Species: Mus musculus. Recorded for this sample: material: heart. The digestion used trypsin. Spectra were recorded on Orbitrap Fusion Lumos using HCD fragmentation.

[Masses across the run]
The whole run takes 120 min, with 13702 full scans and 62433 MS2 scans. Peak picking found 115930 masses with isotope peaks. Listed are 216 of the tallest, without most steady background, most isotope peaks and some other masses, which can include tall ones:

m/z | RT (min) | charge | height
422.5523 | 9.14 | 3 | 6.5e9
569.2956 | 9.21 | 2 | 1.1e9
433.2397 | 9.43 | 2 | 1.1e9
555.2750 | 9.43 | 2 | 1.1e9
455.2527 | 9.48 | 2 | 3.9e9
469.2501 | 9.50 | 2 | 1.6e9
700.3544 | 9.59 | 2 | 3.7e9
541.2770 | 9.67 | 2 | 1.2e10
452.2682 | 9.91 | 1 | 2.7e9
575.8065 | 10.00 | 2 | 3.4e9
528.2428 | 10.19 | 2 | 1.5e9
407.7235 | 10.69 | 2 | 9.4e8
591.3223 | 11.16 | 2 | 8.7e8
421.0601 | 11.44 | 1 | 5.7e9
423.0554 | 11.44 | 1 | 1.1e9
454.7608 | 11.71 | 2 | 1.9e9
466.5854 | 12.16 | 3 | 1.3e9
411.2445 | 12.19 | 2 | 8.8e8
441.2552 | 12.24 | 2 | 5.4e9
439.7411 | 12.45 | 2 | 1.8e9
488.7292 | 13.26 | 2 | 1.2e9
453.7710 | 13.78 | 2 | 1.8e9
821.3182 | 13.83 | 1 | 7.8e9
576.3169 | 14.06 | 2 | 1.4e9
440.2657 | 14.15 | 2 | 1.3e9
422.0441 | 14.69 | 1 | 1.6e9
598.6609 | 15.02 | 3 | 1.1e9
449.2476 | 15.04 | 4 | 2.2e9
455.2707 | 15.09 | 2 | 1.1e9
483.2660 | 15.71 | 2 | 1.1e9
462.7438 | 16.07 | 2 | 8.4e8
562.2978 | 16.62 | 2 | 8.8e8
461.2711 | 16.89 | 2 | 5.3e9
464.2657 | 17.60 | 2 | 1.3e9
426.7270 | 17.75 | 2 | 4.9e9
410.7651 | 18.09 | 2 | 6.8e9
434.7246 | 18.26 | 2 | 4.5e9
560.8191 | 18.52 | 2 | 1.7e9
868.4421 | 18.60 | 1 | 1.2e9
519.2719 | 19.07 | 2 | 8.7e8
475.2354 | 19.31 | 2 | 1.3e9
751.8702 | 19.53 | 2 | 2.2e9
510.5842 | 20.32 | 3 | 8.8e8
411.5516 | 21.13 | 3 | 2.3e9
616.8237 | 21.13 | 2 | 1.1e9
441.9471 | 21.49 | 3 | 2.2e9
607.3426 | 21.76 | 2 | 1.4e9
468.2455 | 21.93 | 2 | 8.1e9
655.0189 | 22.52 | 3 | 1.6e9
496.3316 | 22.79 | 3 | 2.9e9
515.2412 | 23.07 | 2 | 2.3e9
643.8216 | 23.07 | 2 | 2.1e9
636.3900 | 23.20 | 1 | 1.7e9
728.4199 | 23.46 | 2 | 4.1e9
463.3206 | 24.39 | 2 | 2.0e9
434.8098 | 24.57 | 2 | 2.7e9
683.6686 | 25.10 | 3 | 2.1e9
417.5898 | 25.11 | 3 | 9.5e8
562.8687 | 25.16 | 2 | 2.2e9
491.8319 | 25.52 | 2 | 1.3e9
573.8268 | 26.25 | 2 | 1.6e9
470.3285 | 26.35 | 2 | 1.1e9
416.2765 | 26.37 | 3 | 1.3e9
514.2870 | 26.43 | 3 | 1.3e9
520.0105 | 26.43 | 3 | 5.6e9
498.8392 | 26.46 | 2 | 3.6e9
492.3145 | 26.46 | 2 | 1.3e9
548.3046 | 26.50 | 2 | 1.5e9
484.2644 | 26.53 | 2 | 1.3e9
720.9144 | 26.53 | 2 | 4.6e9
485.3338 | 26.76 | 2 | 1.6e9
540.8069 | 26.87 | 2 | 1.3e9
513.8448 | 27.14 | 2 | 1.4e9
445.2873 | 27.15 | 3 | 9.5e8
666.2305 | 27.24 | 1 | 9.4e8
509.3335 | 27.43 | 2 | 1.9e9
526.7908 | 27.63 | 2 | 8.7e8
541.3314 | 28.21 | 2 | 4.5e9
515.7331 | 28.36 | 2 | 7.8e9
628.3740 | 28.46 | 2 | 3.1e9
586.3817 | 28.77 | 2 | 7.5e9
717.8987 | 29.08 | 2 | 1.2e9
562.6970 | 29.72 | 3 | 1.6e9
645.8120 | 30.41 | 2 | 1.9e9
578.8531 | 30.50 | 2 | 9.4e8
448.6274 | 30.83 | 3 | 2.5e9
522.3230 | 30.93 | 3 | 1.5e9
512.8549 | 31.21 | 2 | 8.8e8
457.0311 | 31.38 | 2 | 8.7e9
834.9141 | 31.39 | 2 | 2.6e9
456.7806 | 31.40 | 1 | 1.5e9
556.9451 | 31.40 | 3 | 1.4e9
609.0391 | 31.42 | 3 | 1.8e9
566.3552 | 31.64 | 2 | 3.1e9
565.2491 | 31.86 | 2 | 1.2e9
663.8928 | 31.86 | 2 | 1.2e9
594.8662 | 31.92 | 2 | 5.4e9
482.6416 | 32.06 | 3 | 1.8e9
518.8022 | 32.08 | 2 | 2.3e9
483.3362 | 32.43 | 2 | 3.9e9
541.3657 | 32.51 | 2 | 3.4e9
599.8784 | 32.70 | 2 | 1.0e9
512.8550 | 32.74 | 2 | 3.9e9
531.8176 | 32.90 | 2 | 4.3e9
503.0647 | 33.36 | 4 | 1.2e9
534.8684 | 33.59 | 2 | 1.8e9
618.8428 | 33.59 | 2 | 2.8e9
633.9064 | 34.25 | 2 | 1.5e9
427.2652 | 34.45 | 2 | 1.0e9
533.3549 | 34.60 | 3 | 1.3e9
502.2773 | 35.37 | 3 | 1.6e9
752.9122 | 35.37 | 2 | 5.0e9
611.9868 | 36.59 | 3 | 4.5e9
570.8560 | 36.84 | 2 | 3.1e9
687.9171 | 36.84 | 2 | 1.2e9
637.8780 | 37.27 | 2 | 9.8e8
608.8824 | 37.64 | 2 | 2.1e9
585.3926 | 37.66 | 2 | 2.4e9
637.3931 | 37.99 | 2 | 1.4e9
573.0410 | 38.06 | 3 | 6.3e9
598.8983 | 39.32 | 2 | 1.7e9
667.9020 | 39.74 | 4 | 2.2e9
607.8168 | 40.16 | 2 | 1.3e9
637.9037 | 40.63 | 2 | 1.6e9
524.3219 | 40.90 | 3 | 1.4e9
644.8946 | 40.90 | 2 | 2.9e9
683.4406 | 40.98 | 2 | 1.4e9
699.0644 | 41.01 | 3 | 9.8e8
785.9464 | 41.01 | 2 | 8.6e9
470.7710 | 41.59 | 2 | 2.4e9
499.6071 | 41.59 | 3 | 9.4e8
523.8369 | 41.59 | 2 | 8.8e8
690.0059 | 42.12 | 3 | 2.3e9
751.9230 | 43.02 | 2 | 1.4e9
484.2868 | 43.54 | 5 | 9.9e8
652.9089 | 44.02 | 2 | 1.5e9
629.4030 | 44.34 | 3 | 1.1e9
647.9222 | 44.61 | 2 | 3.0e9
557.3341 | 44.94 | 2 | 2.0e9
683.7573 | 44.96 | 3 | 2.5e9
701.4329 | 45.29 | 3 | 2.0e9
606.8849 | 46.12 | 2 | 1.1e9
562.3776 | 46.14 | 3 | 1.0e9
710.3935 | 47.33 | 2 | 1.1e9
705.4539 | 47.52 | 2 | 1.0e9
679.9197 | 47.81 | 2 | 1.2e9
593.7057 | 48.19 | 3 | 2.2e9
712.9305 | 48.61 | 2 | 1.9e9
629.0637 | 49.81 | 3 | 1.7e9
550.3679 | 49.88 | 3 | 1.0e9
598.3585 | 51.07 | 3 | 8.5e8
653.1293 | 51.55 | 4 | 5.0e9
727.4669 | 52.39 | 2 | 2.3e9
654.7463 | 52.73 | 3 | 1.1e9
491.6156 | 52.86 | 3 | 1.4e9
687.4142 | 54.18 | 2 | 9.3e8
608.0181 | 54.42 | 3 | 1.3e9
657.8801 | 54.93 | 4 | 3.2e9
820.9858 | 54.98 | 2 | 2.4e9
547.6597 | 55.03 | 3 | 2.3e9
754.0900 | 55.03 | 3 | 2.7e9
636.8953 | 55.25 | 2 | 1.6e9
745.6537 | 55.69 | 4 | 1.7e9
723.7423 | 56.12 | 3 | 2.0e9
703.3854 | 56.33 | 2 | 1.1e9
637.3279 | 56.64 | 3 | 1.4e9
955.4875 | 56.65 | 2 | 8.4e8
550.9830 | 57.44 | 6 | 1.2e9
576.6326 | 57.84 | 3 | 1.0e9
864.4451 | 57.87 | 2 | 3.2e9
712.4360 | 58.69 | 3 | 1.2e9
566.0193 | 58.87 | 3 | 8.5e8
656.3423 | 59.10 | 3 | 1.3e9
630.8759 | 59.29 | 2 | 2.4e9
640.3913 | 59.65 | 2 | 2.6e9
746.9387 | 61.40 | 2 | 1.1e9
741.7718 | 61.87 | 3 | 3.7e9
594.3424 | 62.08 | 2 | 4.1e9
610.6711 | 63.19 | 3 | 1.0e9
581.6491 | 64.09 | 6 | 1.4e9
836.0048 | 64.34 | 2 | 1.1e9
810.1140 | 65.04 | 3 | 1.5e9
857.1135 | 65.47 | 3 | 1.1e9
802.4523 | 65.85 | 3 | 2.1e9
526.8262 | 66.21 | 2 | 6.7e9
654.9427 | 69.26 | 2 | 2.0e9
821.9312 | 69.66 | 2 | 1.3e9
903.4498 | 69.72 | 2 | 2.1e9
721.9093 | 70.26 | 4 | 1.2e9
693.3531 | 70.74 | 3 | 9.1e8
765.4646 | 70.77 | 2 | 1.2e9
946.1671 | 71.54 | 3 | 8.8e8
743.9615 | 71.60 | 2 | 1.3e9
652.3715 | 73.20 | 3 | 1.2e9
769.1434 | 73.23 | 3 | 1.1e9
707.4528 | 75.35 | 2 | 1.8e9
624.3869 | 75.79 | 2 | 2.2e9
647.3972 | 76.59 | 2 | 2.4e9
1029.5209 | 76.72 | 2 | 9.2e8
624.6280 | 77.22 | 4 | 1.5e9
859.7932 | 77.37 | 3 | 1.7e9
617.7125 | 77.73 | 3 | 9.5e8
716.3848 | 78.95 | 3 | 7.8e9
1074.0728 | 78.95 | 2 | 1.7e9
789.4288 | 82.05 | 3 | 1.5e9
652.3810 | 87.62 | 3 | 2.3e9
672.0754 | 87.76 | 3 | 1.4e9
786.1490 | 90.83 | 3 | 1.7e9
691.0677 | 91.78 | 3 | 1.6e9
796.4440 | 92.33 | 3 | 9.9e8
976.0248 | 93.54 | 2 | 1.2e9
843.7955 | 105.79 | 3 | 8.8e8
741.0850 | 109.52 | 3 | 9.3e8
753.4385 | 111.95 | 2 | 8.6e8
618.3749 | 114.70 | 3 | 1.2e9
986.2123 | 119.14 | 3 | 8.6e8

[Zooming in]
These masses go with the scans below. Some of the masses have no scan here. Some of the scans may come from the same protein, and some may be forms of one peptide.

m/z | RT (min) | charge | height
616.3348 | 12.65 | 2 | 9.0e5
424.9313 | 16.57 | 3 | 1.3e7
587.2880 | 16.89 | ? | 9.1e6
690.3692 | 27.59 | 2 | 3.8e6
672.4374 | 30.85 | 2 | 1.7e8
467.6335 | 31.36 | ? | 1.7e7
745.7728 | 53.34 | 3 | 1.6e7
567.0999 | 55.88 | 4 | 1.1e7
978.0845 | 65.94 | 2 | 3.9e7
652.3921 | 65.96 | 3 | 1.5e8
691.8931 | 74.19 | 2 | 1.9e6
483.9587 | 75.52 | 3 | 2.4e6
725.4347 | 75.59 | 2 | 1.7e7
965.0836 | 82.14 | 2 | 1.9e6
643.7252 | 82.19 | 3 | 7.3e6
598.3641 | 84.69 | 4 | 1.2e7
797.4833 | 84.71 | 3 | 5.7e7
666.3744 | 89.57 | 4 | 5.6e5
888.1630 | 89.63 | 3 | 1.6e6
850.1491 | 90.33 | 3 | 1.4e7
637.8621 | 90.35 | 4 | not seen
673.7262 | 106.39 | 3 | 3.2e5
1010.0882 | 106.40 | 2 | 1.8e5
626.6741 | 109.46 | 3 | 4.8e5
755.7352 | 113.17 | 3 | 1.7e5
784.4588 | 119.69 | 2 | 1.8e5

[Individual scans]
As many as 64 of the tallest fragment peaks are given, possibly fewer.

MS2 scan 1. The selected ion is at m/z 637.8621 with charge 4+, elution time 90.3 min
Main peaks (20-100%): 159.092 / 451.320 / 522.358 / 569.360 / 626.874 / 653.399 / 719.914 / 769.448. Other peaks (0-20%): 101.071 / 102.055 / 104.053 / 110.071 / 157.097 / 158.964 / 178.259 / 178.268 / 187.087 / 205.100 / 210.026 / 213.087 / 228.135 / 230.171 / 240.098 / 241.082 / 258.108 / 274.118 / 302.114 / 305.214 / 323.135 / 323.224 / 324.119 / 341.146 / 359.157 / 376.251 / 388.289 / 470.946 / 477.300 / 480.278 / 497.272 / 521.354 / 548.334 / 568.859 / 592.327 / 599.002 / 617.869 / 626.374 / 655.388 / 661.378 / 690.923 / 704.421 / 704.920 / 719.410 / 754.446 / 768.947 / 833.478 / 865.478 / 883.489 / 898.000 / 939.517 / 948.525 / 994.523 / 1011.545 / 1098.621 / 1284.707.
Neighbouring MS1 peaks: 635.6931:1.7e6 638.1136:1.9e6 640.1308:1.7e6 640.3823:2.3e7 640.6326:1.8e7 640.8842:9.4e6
Fragment matches: 626.87 b6^2, 522.36 y2, 719.91 b7^2, 769.45 b8^2, 451.32 y1, 159.09 immonium W, 569.36 b5^2, 653.40 y3, 592.33 b3, 754.45 y4, 833.48 b9^2, 258.11 internal-QE, 883.49 y5, 305.21 cleaved tag, 341.15 internal-QET-18, 898.00 b10^2, 939.52 b11-18^2, 548.33 internal-K[TMTpro]D, 228.14 internal-VQ, 240.10 internal-QE-18, 104.05 immonium M, 865.48 y5-18, 948.53 b11^2, 497.27 y6-18^2, 1011.55 y6, 302.11 internal-DW, 359.16 internal-QET, 376.25 b1, 101.07 immonium Q, 274.12 internal-DW-28, 102.06 immonium E, 477.30 b2, 617.87 b6-18^2, 994.52 y6-17
Best match: [TMTpro]-ATDLK[TMTpro]DWVQETMAK[TMTpro] (confidence 0.99)
From: Haptoglobin (Hp, Q61646)

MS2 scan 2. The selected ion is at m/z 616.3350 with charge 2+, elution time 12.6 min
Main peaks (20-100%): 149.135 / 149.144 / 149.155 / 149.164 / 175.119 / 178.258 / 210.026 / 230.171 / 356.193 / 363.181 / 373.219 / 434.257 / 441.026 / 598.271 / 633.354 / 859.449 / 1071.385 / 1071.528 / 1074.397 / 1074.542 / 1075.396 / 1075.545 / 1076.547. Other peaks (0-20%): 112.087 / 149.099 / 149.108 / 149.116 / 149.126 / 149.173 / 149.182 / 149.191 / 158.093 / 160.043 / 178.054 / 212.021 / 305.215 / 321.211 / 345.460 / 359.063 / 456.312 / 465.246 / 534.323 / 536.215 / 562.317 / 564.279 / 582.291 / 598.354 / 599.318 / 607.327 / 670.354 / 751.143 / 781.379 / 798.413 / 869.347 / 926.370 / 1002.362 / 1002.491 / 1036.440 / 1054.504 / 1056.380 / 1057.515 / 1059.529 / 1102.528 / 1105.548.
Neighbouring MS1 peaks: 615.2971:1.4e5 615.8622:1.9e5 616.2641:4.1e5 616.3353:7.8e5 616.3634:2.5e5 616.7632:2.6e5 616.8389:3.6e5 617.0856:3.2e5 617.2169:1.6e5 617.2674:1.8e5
Fragment matches: 175.12 y1, 373.22 y3, 859.45 b5, 633.35 b3, 356.19 y3-17, 434.26 b1, 562.32 b2, 798.41 y7, 305.22 cleaved tag, 599.32 y5, 158.09 y1-17, 607.33 p-18^2, 670.35 y6, 112.09 immonium R-17, 534.32 a2, 582.29 y5-17, 781.38 y7-17
Best match: [TMTpro]-EQAPEPTR (confidence 0.99)
From: Putative ribosome-binding factor A, mitochondrial (Rbfa, Q6P3B9)

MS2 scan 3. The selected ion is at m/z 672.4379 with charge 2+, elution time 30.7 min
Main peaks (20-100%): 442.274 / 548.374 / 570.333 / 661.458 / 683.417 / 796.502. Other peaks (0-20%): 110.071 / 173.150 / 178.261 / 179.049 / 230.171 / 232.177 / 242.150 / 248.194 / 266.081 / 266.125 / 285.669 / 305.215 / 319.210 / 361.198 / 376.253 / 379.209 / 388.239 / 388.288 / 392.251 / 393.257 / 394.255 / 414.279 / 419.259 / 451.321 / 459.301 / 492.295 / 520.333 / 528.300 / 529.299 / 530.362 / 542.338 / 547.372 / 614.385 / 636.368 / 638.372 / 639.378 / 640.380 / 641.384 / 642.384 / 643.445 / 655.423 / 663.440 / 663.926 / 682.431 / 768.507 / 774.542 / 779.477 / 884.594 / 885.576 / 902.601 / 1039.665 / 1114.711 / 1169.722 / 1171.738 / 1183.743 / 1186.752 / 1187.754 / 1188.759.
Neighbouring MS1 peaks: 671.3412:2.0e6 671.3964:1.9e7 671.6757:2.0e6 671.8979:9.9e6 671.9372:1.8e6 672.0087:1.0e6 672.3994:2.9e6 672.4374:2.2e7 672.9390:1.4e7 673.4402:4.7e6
Fragment matches: 548.37 y2, 796.50 b5, 683.42 b4, 661.46 y3, 451.32 y1, 305.22 cleaved tag, 655.42 a4, 768.51 a5, 663.93 p-17^2, 110.07 immonium H, 643.45 y3-18, 530.36 y2-18
Best match: [TMTpro]-GLHALPK[TMTpro] (confidence 0.55) or anything else (confidence 0.45)
From: Slit homolog 3 protein (Slit3, Q9WVB4), if the peptide is right

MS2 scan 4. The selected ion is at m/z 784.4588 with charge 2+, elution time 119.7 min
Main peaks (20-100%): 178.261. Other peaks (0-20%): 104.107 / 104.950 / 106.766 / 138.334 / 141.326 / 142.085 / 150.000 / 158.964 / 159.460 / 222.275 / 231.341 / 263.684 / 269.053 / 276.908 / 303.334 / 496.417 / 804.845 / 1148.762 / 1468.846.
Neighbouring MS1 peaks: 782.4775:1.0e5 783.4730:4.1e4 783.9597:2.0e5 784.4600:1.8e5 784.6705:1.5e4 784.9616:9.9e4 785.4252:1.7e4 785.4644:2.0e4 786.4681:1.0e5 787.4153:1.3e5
Fragment matches: none made
Best match: none found

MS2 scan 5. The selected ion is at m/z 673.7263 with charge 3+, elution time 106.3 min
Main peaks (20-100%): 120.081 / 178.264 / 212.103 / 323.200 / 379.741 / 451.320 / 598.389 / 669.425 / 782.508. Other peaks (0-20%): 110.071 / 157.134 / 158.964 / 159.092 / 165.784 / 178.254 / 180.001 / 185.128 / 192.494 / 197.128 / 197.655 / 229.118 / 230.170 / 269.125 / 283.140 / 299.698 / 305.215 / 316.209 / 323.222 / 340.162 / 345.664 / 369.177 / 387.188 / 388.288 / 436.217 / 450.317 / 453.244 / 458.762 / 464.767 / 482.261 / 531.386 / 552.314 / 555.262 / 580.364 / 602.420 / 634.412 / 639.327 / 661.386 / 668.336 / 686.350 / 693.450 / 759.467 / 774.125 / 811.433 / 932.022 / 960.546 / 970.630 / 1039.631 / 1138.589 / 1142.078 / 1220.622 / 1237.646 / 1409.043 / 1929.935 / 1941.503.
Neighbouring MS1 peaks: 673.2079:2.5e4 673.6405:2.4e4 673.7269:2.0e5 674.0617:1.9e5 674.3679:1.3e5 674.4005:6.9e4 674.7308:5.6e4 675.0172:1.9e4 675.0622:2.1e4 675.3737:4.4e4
Fragment matches: 451.32 y1, 598.39 y2, 669.43 y3, 782.51 y4, 120.08 immonium F, 212.10 internal-PN, 1138.59 b11, 369.18 b4-18, 305.22 cleaved tag, 387.19 b4, 686.35 b6, 299.70 y2^2, 269.13 internal-GPN, 283.14 internal-PNA, 340.16 internal-GPNA, 668.34 b6-18, 157.13 internal-LA-28, 482.26 b5-18, 1237.65 b12, 185.13 internal-LA, 229.12 b2, 1220.62 b12-17, 159.09 immonium W
Best match: LDGTIWLGPNAVLAFK[TMTpro] (confidence 0.99)
From: L-2-hydroxyglutarate dehydrogenase, mitochondrial (L2hgdh, Q91YP0)

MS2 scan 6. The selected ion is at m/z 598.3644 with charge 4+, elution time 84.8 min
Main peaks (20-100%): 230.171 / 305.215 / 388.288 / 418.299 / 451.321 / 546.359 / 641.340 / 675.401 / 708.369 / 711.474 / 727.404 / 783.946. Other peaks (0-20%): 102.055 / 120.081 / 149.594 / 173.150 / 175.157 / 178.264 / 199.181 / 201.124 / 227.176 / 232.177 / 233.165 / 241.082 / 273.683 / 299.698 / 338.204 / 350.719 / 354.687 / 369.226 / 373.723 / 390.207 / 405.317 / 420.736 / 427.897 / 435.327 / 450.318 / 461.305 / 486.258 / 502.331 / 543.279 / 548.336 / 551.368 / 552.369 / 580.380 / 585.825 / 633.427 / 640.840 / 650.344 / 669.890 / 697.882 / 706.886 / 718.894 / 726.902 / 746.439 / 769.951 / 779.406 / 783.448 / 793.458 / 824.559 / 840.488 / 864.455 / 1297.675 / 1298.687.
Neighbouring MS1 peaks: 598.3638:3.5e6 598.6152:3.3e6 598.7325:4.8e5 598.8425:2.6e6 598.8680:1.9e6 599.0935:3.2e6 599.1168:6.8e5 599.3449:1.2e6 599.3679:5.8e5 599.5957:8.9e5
Fragment matches: 727.40 b7^2, 451.32 y1, 675.40 b3, 783.95 b8^2, 711.47 y3, 708.37 internal-C[Carbamidomethyl]K[TMTpro]D, 305.22 cleaved tag, 418.30 b1, 546.36 b2, 840.49 b9^2, 824.56 y4, 746.44 b4, 548.34 internal-K[TMTpro]D, 120.08 immonium F, 580.38 y2-18, 669.89 b6^2, 779.41 internal-AC[Carbamidomethyl]K[TMTpro]D, 199.18 internal-IL-28, 102.06 immonium E, 299.70 y2^2, 227.18 internal-IL, 718.89 b7-17^2
Best match: [TMTpro]-LQEAC[Carbamidomethyl]K[TMTpro]DILLFK[TMTpro] (confidence 0.99)
From: cAMP-dependent protein kinase type II-alpha regulatory subunit (Prkar2a, P12367) (or a close relative)

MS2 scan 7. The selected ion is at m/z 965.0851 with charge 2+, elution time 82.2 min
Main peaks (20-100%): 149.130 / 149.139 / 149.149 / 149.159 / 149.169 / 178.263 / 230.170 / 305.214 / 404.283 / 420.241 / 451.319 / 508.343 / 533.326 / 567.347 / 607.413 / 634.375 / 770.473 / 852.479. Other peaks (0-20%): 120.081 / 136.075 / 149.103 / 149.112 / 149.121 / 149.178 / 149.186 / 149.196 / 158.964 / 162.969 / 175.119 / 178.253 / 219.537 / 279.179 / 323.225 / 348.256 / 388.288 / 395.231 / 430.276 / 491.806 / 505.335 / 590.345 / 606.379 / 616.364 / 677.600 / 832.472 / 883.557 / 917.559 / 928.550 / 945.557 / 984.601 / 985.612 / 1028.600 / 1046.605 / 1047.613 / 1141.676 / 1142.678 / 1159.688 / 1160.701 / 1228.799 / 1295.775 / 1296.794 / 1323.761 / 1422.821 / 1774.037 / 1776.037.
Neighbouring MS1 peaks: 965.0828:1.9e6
Fragment matches: 420.24 b1, 634.38 b3, 508.34 y2, 533.33 b2, 451.32 y1, 305.21 cleaved tag, 607.41 y3, 770.47 y4, 1028.60 b7-18, 1142.68 b8-18 M+1, 832.47 b5, 945.56 b6, 1141.68 b8-18, 1047.61 b7 M+1, 883.56 y5, 1046.61 b7, 616.36 b3-18, 606.38 a3, 984.60 y6, 1295.78 y9, 505.34 a2, 1159.69 b8, 917.56 a6, 136.08 immonium Y
Best match: [TMTpro]-DITPTLTLYVGK[TMTpro] (confidence 0.99)
From: Haptoglobin (Hp, Q61646)

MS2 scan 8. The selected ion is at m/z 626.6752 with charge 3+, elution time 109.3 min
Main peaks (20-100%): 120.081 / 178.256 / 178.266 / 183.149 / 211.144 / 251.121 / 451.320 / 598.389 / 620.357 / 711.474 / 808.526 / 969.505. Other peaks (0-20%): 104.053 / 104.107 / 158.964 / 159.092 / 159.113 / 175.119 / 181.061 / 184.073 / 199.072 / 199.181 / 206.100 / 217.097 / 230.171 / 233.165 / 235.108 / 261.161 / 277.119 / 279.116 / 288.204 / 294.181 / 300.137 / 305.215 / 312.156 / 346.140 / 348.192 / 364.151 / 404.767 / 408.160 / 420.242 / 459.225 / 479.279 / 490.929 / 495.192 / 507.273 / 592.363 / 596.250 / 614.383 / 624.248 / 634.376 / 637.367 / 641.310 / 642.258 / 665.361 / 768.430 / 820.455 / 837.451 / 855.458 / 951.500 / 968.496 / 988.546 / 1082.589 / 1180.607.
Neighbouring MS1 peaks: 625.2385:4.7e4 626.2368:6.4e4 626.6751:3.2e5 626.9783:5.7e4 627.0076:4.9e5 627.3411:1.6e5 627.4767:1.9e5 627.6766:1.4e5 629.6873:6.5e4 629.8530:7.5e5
Fragment matches: 598.39 y2, 120.08 immonium F, 451.32 y1, 183.15 internal-PL-28, 808.53 y4, 711.47 y3, 211.14 internal-PL, 251.12 a2, 346.14 internal-FES-18, 404.77 y4^2, 277.12 internal-FE, 305.22 cleaved tag, 279.12 b2, 624.25 b5-18, 364.15 internal-FES, 104.05 immonium M, 348.19 internal-SFI, 233.17 internal-FI-28, 642.26 b5, 495.19 b4, 235.11 internal-SF, 261.16 internal-FI, 217.10 internal-SF-18, 408.16 b3
Best match: MFESFIESVPLFK[TMTpro] (confidence 0.99)
From: cAMP-dependent protein kinase type II-alpha regulatory subunit (Prkar2a, P12367)

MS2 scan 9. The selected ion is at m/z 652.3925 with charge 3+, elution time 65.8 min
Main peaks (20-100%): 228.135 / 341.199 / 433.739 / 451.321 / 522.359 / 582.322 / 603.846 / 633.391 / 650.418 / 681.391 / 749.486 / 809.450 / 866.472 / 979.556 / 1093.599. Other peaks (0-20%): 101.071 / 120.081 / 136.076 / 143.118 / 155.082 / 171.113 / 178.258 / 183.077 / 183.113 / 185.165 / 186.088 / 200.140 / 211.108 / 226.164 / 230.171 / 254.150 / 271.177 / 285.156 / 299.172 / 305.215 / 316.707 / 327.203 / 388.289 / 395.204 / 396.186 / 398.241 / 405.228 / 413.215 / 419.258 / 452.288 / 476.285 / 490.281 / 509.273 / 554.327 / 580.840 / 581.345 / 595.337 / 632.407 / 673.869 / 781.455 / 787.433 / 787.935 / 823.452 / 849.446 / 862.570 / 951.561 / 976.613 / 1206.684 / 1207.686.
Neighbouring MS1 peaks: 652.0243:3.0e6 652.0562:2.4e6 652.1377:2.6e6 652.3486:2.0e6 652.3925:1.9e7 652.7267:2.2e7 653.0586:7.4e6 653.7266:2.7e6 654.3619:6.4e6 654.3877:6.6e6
Fragment matches: 866.47 b5, 522.36 y2, 681.39 b3, 650.42 y3, 451.32 y1, 582.32 b2, 809.45 b4, 633.39 y3-17, 749.49 y4, 1093.60 b7, 228.14 internal-VQ, 979.56 b6, 419.26 b1, 285.16 internal-VQG, 200.14 internal-VQ-28, 143.12 internal-GI-28, 632.41 y3-18, 136.08 immonium Y, 186.09 internal-QG, 305.22 cleaved tag, 554.33 a2, 171.11 internal-GI, 413.22 internal-QGIN, 101.07 immonium Q, 327.20 internal-NLV, 976.61 y6, 951.56 a6, 398.24 internal-VQGI, 1207.69 b8 M+1, 1206.68 b8, 849.45 b5-17, 226.16 y1^2, 299.17 internal-QGI, 862.57 y5, 781.46 a4
Best match: [TMTpro]-NYVQGINLVQAK[TMTpro] (confidence 0.99)
From: Large ribosomal subunit protein bL12m (Mrpl12, Q9DB15)

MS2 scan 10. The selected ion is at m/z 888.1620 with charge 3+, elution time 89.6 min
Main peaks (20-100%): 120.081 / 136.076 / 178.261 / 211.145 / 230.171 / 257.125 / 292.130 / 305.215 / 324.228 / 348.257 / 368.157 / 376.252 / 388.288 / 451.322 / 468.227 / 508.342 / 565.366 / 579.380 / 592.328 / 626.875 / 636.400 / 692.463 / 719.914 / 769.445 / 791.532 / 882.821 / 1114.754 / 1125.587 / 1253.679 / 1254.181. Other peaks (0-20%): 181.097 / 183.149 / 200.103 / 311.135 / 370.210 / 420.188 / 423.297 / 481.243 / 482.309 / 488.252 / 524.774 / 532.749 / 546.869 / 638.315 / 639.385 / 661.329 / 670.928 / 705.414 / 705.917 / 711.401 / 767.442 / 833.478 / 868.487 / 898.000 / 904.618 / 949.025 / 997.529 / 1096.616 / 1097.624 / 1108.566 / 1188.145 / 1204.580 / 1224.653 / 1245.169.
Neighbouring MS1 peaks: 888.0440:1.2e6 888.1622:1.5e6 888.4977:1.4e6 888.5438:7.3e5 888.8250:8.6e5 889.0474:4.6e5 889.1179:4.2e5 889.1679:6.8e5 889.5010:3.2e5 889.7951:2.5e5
Relative to scan 1, this peptide measures about 114.04 Da heavier. Recurring here: scan 1's b1, b3, b6^2, b7^2, b8^2, b9^2 and b10^2. Moved by the same mass: that scan's y1 to 565.37 (y2 here), y2 to 636.40 (y3 here), y3 to 767.44 (y4 here), y4 to 868.49 (y5 here), y5 to 997.53 (y6 here).
Fragment matches: 626.88 b6^2, 348.26 a1, 592.33 b3, 305.22 cleaved tag, 636.40 y3, 565.37 y2, 376.25 b1, 1125.59 y7, 719.91 b7^2, 769.45 b8^2, 868.49 y5, 898.00 b10^2, 767.44 y4, 833.48 b9^2, 997.53 y6, 1108.57 y7-17, 711.40 b7-17^2, 705.41 b4, 1224.65 y8
Best match: [TMTpro]-ATDLK[TMTpro]DWVQETMAK[TMTpro]N (confidence 0.99)
From: Haptoglobin (Hp, Q61646)

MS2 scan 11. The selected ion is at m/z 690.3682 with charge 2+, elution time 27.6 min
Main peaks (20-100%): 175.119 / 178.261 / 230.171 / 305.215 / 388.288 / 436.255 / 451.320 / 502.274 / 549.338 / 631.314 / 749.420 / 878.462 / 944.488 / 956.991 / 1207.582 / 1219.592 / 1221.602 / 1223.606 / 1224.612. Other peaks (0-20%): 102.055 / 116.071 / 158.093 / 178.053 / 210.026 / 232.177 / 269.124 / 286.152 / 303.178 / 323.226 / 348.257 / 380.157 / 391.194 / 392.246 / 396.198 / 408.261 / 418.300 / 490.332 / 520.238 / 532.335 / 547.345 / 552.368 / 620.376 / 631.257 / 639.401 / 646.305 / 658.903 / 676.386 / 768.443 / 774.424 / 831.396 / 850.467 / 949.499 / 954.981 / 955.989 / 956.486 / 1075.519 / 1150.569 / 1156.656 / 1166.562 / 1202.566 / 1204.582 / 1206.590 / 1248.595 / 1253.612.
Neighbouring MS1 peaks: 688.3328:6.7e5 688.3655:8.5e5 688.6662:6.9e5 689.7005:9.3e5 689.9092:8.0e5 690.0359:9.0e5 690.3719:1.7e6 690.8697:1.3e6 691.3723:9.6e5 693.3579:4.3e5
Fragment matches: 175.12 y1, 305.22 cleaved tag, 502.27 y4, 944.49 y8, 749.42 b4, 878.46 b5, 436.26 b1, 631.31 y5, 549.34 b2, 831.40 y7, 949.50 b6, 620.38 b3, 158.09 y1-17, 286.15 y2-17, 102.06 immonium E, 303.18 y2, 408.26 a1, 850.47 a5
Best match: [TMTpro]-MIAEEAQQR (confidence 0.99)
From: L-2-hydroxyglutarate dehydrogenase, mitochondrial (L2hgdh, Q91YP0)

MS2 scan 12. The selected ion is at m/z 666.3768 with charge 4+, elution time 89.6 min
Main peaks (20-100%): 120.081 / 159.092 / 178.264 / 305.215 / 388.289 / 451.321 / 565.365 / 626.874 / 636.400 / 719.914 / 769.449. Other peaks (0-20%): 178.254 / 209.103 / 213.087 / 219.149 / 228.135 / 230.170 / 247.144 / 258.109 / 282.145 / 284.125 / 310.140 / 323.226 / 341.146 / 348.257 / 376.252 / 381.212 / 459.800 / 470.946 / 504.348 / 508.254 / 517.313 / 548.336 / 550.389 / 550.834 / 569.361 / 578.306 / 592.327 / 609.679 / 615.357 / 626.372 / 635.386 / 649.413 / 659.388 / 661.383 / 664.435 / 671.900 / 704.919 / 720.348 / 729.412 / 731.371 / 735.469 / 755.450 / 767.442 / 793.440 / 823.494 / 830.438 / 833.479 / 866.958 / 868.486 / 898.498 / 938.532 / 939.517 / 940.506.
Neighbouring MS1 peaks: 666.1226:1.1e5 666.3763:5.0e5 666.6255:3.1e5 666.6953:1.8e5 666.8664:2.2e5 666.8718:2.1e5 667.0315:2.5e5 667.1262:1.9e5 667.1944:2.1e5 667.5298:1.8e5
The same neutral mass as scan 10, at another charge and at about the same time. Shared peaks include that scan's b6^2, b7^2, b8^2, b9^2, y2, y3, y4 and y5.
Fragment matches: 626.87 b6^2, 719.91 b7^2, 769.45 b8^2, 159.09 immonium W, 636.40 y3, 565.37 y2, 305.22 cleaved tag, 569.36 b5^2, 592.33 b3, 833.48 b9^2, 504.35 internal-AK[TMTpro], 767.44 y4, 939.52 b11-18^2, 548.34 y2-17, 868.49 y5, 228.14 internal-VQ, 635.39 internal-MAK[TMTpro], 348.26 a1, 258.11 internal-QE, 376.25 b1
Best match: [TMTpro]-ATDLK[TMTpro]DWVQETMAK[TMTpro]N (confidence 0.99)
From: Haptoglobin (Hp, Q61646)

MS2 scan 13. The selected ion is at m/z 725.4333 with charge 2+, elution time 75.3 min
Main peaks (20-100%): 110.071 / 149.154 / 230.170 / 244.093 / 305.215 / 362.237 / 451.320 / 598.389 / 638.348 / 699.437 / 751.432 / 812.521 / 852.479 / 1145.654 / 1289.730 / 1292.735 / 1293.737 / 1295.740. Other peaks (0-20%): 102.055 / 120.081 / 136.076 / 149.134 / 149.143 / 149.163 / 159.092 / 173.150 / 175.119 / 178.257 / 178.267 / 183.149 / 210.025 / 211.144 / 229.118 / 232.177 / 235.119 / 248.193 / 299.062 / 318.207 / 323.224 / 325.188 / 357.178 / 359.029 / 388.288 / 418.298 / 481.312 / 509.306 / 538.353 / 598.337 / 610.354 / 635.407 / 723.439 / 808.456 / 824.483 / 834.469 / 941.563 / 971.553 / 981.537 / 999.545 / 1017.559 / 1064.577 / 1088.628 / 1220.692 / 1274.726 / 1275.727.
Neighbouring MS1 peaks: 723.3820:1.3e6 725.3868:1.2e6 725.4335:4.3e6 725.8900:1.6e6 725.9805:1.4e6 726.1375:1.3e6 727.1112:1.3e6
Fragment matches: 638.35 b3, 451.32 y1, 699.44 y3, 751.43 b4, 852.48 b5, 598.39 y2, 305.22 cleaved tag, 362.24 b1, 812.52 y4, 999.55 b6, 509.31 b2, 120.08 immonium F, 834.47 b5-18, 723.44 a4, 610.35 a3, 1088.63 y6, 981.54 b6-18, 481.31 a2, 941.56 y5, 971.55 a6, 102.06 immonium E, 824.48 a5
Best match: [TMTpro]-GFELTFK[TMTpro] (confidence 0.99)
From: Dolichyl-diphosphooligosaccharide--protein glycosyltransferase 48 kDa subunit (Ddost, O54734)

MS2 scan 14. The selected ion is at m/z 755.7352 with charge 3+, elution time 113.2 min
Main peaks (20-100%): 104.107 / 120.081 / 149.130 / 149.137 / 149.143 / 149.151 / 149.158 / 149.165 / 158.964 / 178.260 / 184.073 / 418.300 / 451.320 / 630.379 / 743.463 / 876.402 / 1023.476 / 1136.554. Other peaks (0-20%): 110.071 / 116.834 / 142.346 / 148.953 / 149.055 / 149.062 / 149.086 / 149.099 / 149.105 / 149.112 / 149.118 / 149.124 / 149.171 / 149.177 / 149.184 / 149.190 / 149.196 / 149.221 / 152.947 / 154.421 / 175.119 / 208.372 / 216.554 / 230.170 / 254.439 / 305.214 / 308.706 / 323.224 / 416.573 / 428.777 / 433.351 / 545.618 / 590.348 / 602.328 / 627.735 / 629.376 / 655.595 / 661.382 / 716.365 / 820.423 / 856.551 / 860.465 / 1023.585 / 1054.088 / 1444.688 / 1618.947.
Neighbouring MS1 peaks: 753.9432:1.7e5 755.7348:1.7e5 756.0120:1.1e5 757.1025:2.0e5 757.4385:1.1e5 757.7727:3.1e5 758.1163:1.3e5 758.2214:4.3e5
Fragment matches: 743.46 b4, 418.30 b1, 1023.48 y8, 630.38 b3, 876.40 y7, 120.08 immonium F, 1136.55 y9, 175.12 y1, 305.21 cleaved tag, 602.33 y5, 856.55 b5, 716.37 y6
Best match: [TMTpro]-LPDLISDALFC[Carbamidomethyl]NGQIER (confidence 0.99)
From: Neurexin-1 (Nrxn1, Q9CS84)

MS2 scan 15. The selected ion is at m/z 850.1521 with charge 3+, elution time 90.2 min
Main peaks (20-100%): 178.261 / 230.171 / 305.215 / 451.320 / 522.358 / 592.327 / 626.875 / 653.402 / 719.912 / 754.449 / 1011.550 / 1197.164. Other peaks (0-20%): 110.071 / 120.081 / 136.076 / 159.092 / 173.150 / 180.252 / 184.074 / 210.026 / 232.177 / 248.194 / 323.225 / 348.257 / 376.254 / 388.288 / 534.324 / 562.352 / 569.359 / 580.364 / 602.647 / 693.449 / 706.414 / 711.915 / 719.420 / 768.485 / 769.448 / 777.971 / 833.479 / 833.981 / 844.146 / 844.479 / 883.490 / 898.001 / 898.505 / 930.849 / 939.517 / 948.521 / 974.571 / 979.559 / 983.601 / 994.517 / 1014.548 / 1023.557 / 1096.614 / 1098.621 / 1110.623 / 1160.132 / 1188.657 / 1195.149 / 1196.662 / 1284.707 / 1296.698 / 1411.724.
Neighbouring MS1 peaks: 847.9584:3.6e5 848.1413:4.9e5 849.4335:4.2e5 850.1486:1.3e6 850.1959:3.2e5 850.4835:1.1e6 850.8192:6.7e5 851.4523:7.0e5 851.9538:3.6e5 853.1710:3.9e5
Same neutral mass as scan 1, at another charge and at about the same time. Shared peaks include that scan's b10^2, b11^2, y1, y2, y3, y4, y5 and y6.
Fragment matches: 451.32 y1, 626.88 b6^2, 522.36 y2, 592.33 b3, 754.45 y4, 305.22 cleaved tag, 653.40 y3, 719.91 b7^2, 1011.55 y6, 898.51 b10^2 M+1, 769.45 b8^2, 159.09 immonium W, 844.48 p-17^3, 348.26 a1, 939.52 b11-18^2, 883.49 y5, 376.25 b1, 1110.62 y7, 898.00 b10^2, 948.52 b11^2, 833.98 b9^2 M+1, 1296.70 y8, 569.36 b5^2, 994.52 y6-17, 844.15 p-18^3, 1411.72 y9, 833.48 b9^2
Best match: [TMTpro]-ATDLK[TMTpro]DWVQETMAK[TMTpro] (confidence 0.99)
From: Haptoglobin (Hp, Q61646)

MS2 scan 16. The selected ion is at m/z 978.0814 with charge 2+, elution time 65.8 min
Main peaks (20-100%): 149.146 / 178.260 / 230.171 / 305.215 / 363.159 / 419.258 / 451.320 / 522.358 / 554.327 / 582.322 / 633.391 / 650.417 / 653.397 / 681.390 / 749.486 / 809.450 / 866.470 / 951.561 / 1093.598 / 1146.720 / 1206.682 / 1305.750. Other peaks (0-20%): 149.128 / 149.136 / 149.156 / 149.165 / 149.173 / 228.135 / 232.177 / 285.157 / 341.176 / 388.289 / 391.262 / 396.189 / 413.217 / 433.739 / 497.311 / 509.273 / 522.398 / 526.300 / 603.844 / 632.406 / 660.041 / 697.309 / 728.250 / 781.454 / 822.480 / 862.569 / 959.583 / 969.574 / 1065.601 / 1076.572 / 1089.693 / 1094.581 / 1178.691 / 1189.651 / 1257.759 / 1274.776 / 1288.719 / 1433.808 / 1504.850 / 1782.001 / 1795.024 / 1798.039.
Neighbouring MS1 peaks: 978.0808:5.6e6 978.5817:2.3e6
Same neutral mass as scan 9, at another charge and at about the same time. Shared peaks include that scan's b5, b7, b8, y1, y2, y3, y4 and y5.
Fragment matches: 582.32 b2, 681.39 b3, 419.26 b1, 866.47 b5, 650.42 y3, 451.32 y1, 809.45 b4, 1093.60 b7, 522.36 y2, 554.33 a2, 1206.68 b8, 749.49 y4, 305.22 cleaved tag, 1146.72 y8, 653.40 a3, 633.39 y3-17, 1305.75 b9, 862.57 y5, 391.26 a1, 1178.69 a8, 969.57 p-17^2, 1257.76 y9-17, 1433.81 b10, 1274.78 y9, 632.41 y3-18, 1076.57 b7-17, 228.14 internal-VQ, 285.16 internal-VQG, 781.45 a4, 1288.72 b9-17, 1065.60 a7, 1089.69 y7, 959.58 y6-17, 1189.65 b8-17, 1504.85 b11, 413.22 internal-QGIN
Best match: [TMTpro]-NYVQGINLVQAK[TMTpro] (confidence 0.99)
From: Large ribosomal subunit protein bL12m (Mrpl12, Q9DB15)

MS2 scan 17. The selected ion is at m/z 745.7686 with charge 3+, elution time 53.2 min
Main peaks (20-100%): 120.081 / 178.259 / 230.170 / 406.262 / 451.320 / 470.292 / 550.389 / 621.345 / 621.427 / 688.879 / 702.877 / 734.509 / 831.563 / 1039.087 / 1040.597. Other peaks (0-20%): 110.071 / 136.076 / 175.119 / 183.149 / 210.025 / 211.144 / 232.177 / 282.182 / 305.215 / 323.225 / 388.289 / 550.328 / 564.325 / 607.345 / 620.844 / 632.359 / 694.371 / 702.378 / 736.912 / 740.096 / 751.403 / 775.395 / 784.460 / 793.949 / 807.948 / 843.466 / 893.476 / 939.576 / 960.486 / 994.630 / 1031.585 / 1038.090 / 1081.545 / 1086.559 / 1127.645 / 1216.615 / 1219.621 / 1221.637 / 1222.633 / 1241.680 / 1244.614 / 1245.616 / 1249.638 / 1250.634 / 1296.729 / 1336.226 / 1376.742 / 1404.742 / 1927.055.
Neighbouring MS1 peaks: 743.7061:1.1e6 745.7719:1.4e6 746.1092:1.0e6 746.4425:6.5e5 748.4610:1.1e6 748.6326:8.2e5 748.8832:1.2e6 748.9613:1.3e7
Fragment matches: 621.35 b6^2, 702.88 b7^2, 451.32 y1, 831.56 y5, 621.43 y3, 550.39 y2, 470.29 b3^2, 734.51 y4, 305.22 cleaved tag, 751.40 b8^2, 564.33 b5^2, 807.95 b9^2, 740.10 p-17^3, 1241.68 b6, 183.15 internal-PI-28, 136.08 immonium Y, 282.18 internal-PIA, 1404.74 b7, 843.47 b10^2, 939.58 b3, 1376.74 a7, 994.63 y6, 211.14 internal-PI, 1296.73 y9, 694.37 b7-17^2, 1127.65 b5
Best match: [TMTpro]-SK[TMTpro]DGMNYPIAVK[TMTpro] (confidence 0.90)
From: L-2-hydroxyglutarate dehydrogenase, mitochondrial (L2hgdh, Q91YP0)

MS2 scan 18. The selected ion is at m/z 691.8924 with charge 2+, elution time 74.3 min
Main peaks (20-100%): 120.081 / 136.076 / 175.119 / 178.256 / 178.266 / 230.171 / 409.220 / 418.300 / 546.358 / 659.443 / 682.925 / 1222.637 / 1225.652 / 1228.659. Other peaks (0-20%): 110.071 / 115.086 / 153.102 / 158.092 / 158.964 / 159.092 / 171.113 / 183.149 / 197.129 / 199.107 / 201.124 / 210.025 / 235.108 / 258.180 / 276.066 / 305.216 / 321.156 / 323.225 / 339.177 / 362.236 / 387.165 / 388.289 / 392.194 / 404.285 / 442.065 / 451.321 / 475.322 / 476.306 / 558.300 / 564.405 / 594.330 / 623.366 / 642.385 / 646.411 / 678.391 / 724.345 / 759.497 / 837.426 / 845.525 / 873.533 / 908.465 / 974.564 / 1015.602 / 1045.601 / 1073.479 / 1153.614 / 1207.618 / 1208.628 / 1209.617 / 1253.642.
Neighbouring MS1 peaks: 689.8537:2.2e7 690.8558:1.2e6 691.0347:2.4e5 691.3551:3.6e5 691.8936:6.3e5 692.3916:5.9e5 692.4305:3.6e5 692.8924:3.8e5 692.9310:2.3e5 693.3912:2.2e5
Fragment matches: 175.12 y1, 659.44 b4, 136.08 immonium Y, 409.22 y3, 546.36 b3, 159.09 immonium W, 305.22 cleaved tag, 1045.60 b7, 845.53 b5, 321.16 y2-17, 974.56 b6, 724.35 y5, 475.32 b2, 362.24 b1, 158.09 y1-17, 908.47 y7, 837.43 y6, 392.19 y3-17, 387.17 internal-WEA
Best match: [TMTpro]-GLAIWEAYR (confidence 0.99)
From: Spliceosome associated factor 3, U4/U6 recycling protein (Sart3, Q9JLI8)

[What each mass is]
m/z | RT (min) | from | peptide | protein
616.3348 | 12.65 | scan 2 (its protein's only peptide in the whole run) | [TMTpro]-EQAPEPTR | Rbfa (rests on one peptide)
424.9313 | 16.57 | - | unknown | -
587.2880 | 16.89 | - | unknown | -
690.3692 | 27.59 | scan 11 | [TMTpro]-MIAEEAQQR | L2hgdh
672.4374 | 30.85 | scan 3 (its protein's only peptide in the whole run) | [TMTpro]-GLHALPK[TMTpro] (uncertain) | Slit3, if the peptide is right (rests on one peptide)
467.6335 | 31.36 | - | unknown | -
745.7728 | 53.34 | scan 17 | [TMTpro]-SK[TMTpro]DGMNYPIAVK[TMTpro] | L2hgdh
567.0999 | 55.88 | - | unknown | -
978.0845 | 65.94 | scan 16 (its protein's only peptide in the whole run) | [TMTpro]-NYVQGINLVQAK[TMTpro] | Mrpl12 (rests on one peptide)
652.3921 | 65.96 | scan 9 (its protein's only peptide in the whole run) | [TMTpro]-NYVQGINLVQAK[TMTpro] | Mrpl12 (rests on one peptide)
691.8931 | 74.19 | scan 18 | [TMTpro]-GLAIWEAYR | Sart3
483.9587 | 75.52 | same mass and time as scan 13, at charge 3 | [TMTpro]-GFELTFK[TMTpro] | Ddost
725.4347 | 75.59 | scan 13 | [TMTpro]-GFELTFK[TMTpro] | Ddost
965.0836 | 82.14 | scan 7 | [TMTpro]-DITPTLTLYVGK[TMTpro] | Hp
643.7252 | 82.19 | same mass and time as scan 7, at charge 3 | [TMTpro]-DITPTLTLYVGK[TMTpro] | Hp
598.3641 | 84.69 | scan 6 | [TMTpro]-LQEAC[Carbamidomethyl]K[TMTpro]DILLFK[TMTpro] | Prkar2a (or a close relative)
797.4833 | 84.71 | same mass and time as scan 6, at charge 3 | [TMTpro]-LQEAC[Carbamidomethyl]K[TMTpro]DILLFK[TMTpro] | Prkar2a (or a close relative)
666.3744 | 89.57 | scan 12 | [TMTpro]-ATDLK[TMTpro]DWVQETMAK[TMTpro]N | Hp
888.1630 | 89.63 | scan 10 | [TMTpro]-ATDLK[TMTpro]DWVQETMAK[TMTpro]N | Hp
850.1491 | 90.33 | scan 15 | [TMTpro]-ATDLK[TMTpro]DWVQETMAK[TMTpro] | Hp
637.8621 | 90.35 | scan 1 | [TMTpro]-ATDLK[TMTpro]DWVQETMAK[TMTpro] | Hp
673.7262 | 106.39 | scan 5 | LDGTIWLGPNAVLAFK[TMTpro] | L2hgdh
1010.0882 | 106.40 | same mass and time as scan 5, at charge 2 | LDGTIWLGPNAVLAFK[TMTpro] | L2hgdh
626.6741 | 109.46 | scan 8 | MFESFIESVPLFK[TMTpro] | Prkar2a
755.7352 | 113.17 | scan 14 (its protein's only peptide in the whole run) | [TMTpro]-LPDLISDALFC[Carbamidomethyl]NGQIER | Nrxn1 (rests on one peptide)
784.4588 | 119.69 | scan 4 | unknown | -

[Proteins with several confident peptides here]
- Scans 1, 7, 10, 12 and 15: 3 peptides of Haptoglobin (Hp, Q61646). These scans cover residues 157-168 and 333-347 of its 347 residues.
- Scans 5, 11 and 17: 3 peptides of L-2-hydroxyglutarate dehydrogenase, mitochondrial (L2hgdh, Q91YP0). These scans cover residues 233-244, 320-335 and 453-461 of its 464 residues.
- Scans 6 and 8: 2 peptides of cAMP-dependent protein kinase type II-alpha regulatory subunit (Prkar2a, P12367). These scans cover residues 127-138 and 248-260 of its 401 residues. 1 of the peptides could also come from a close relative.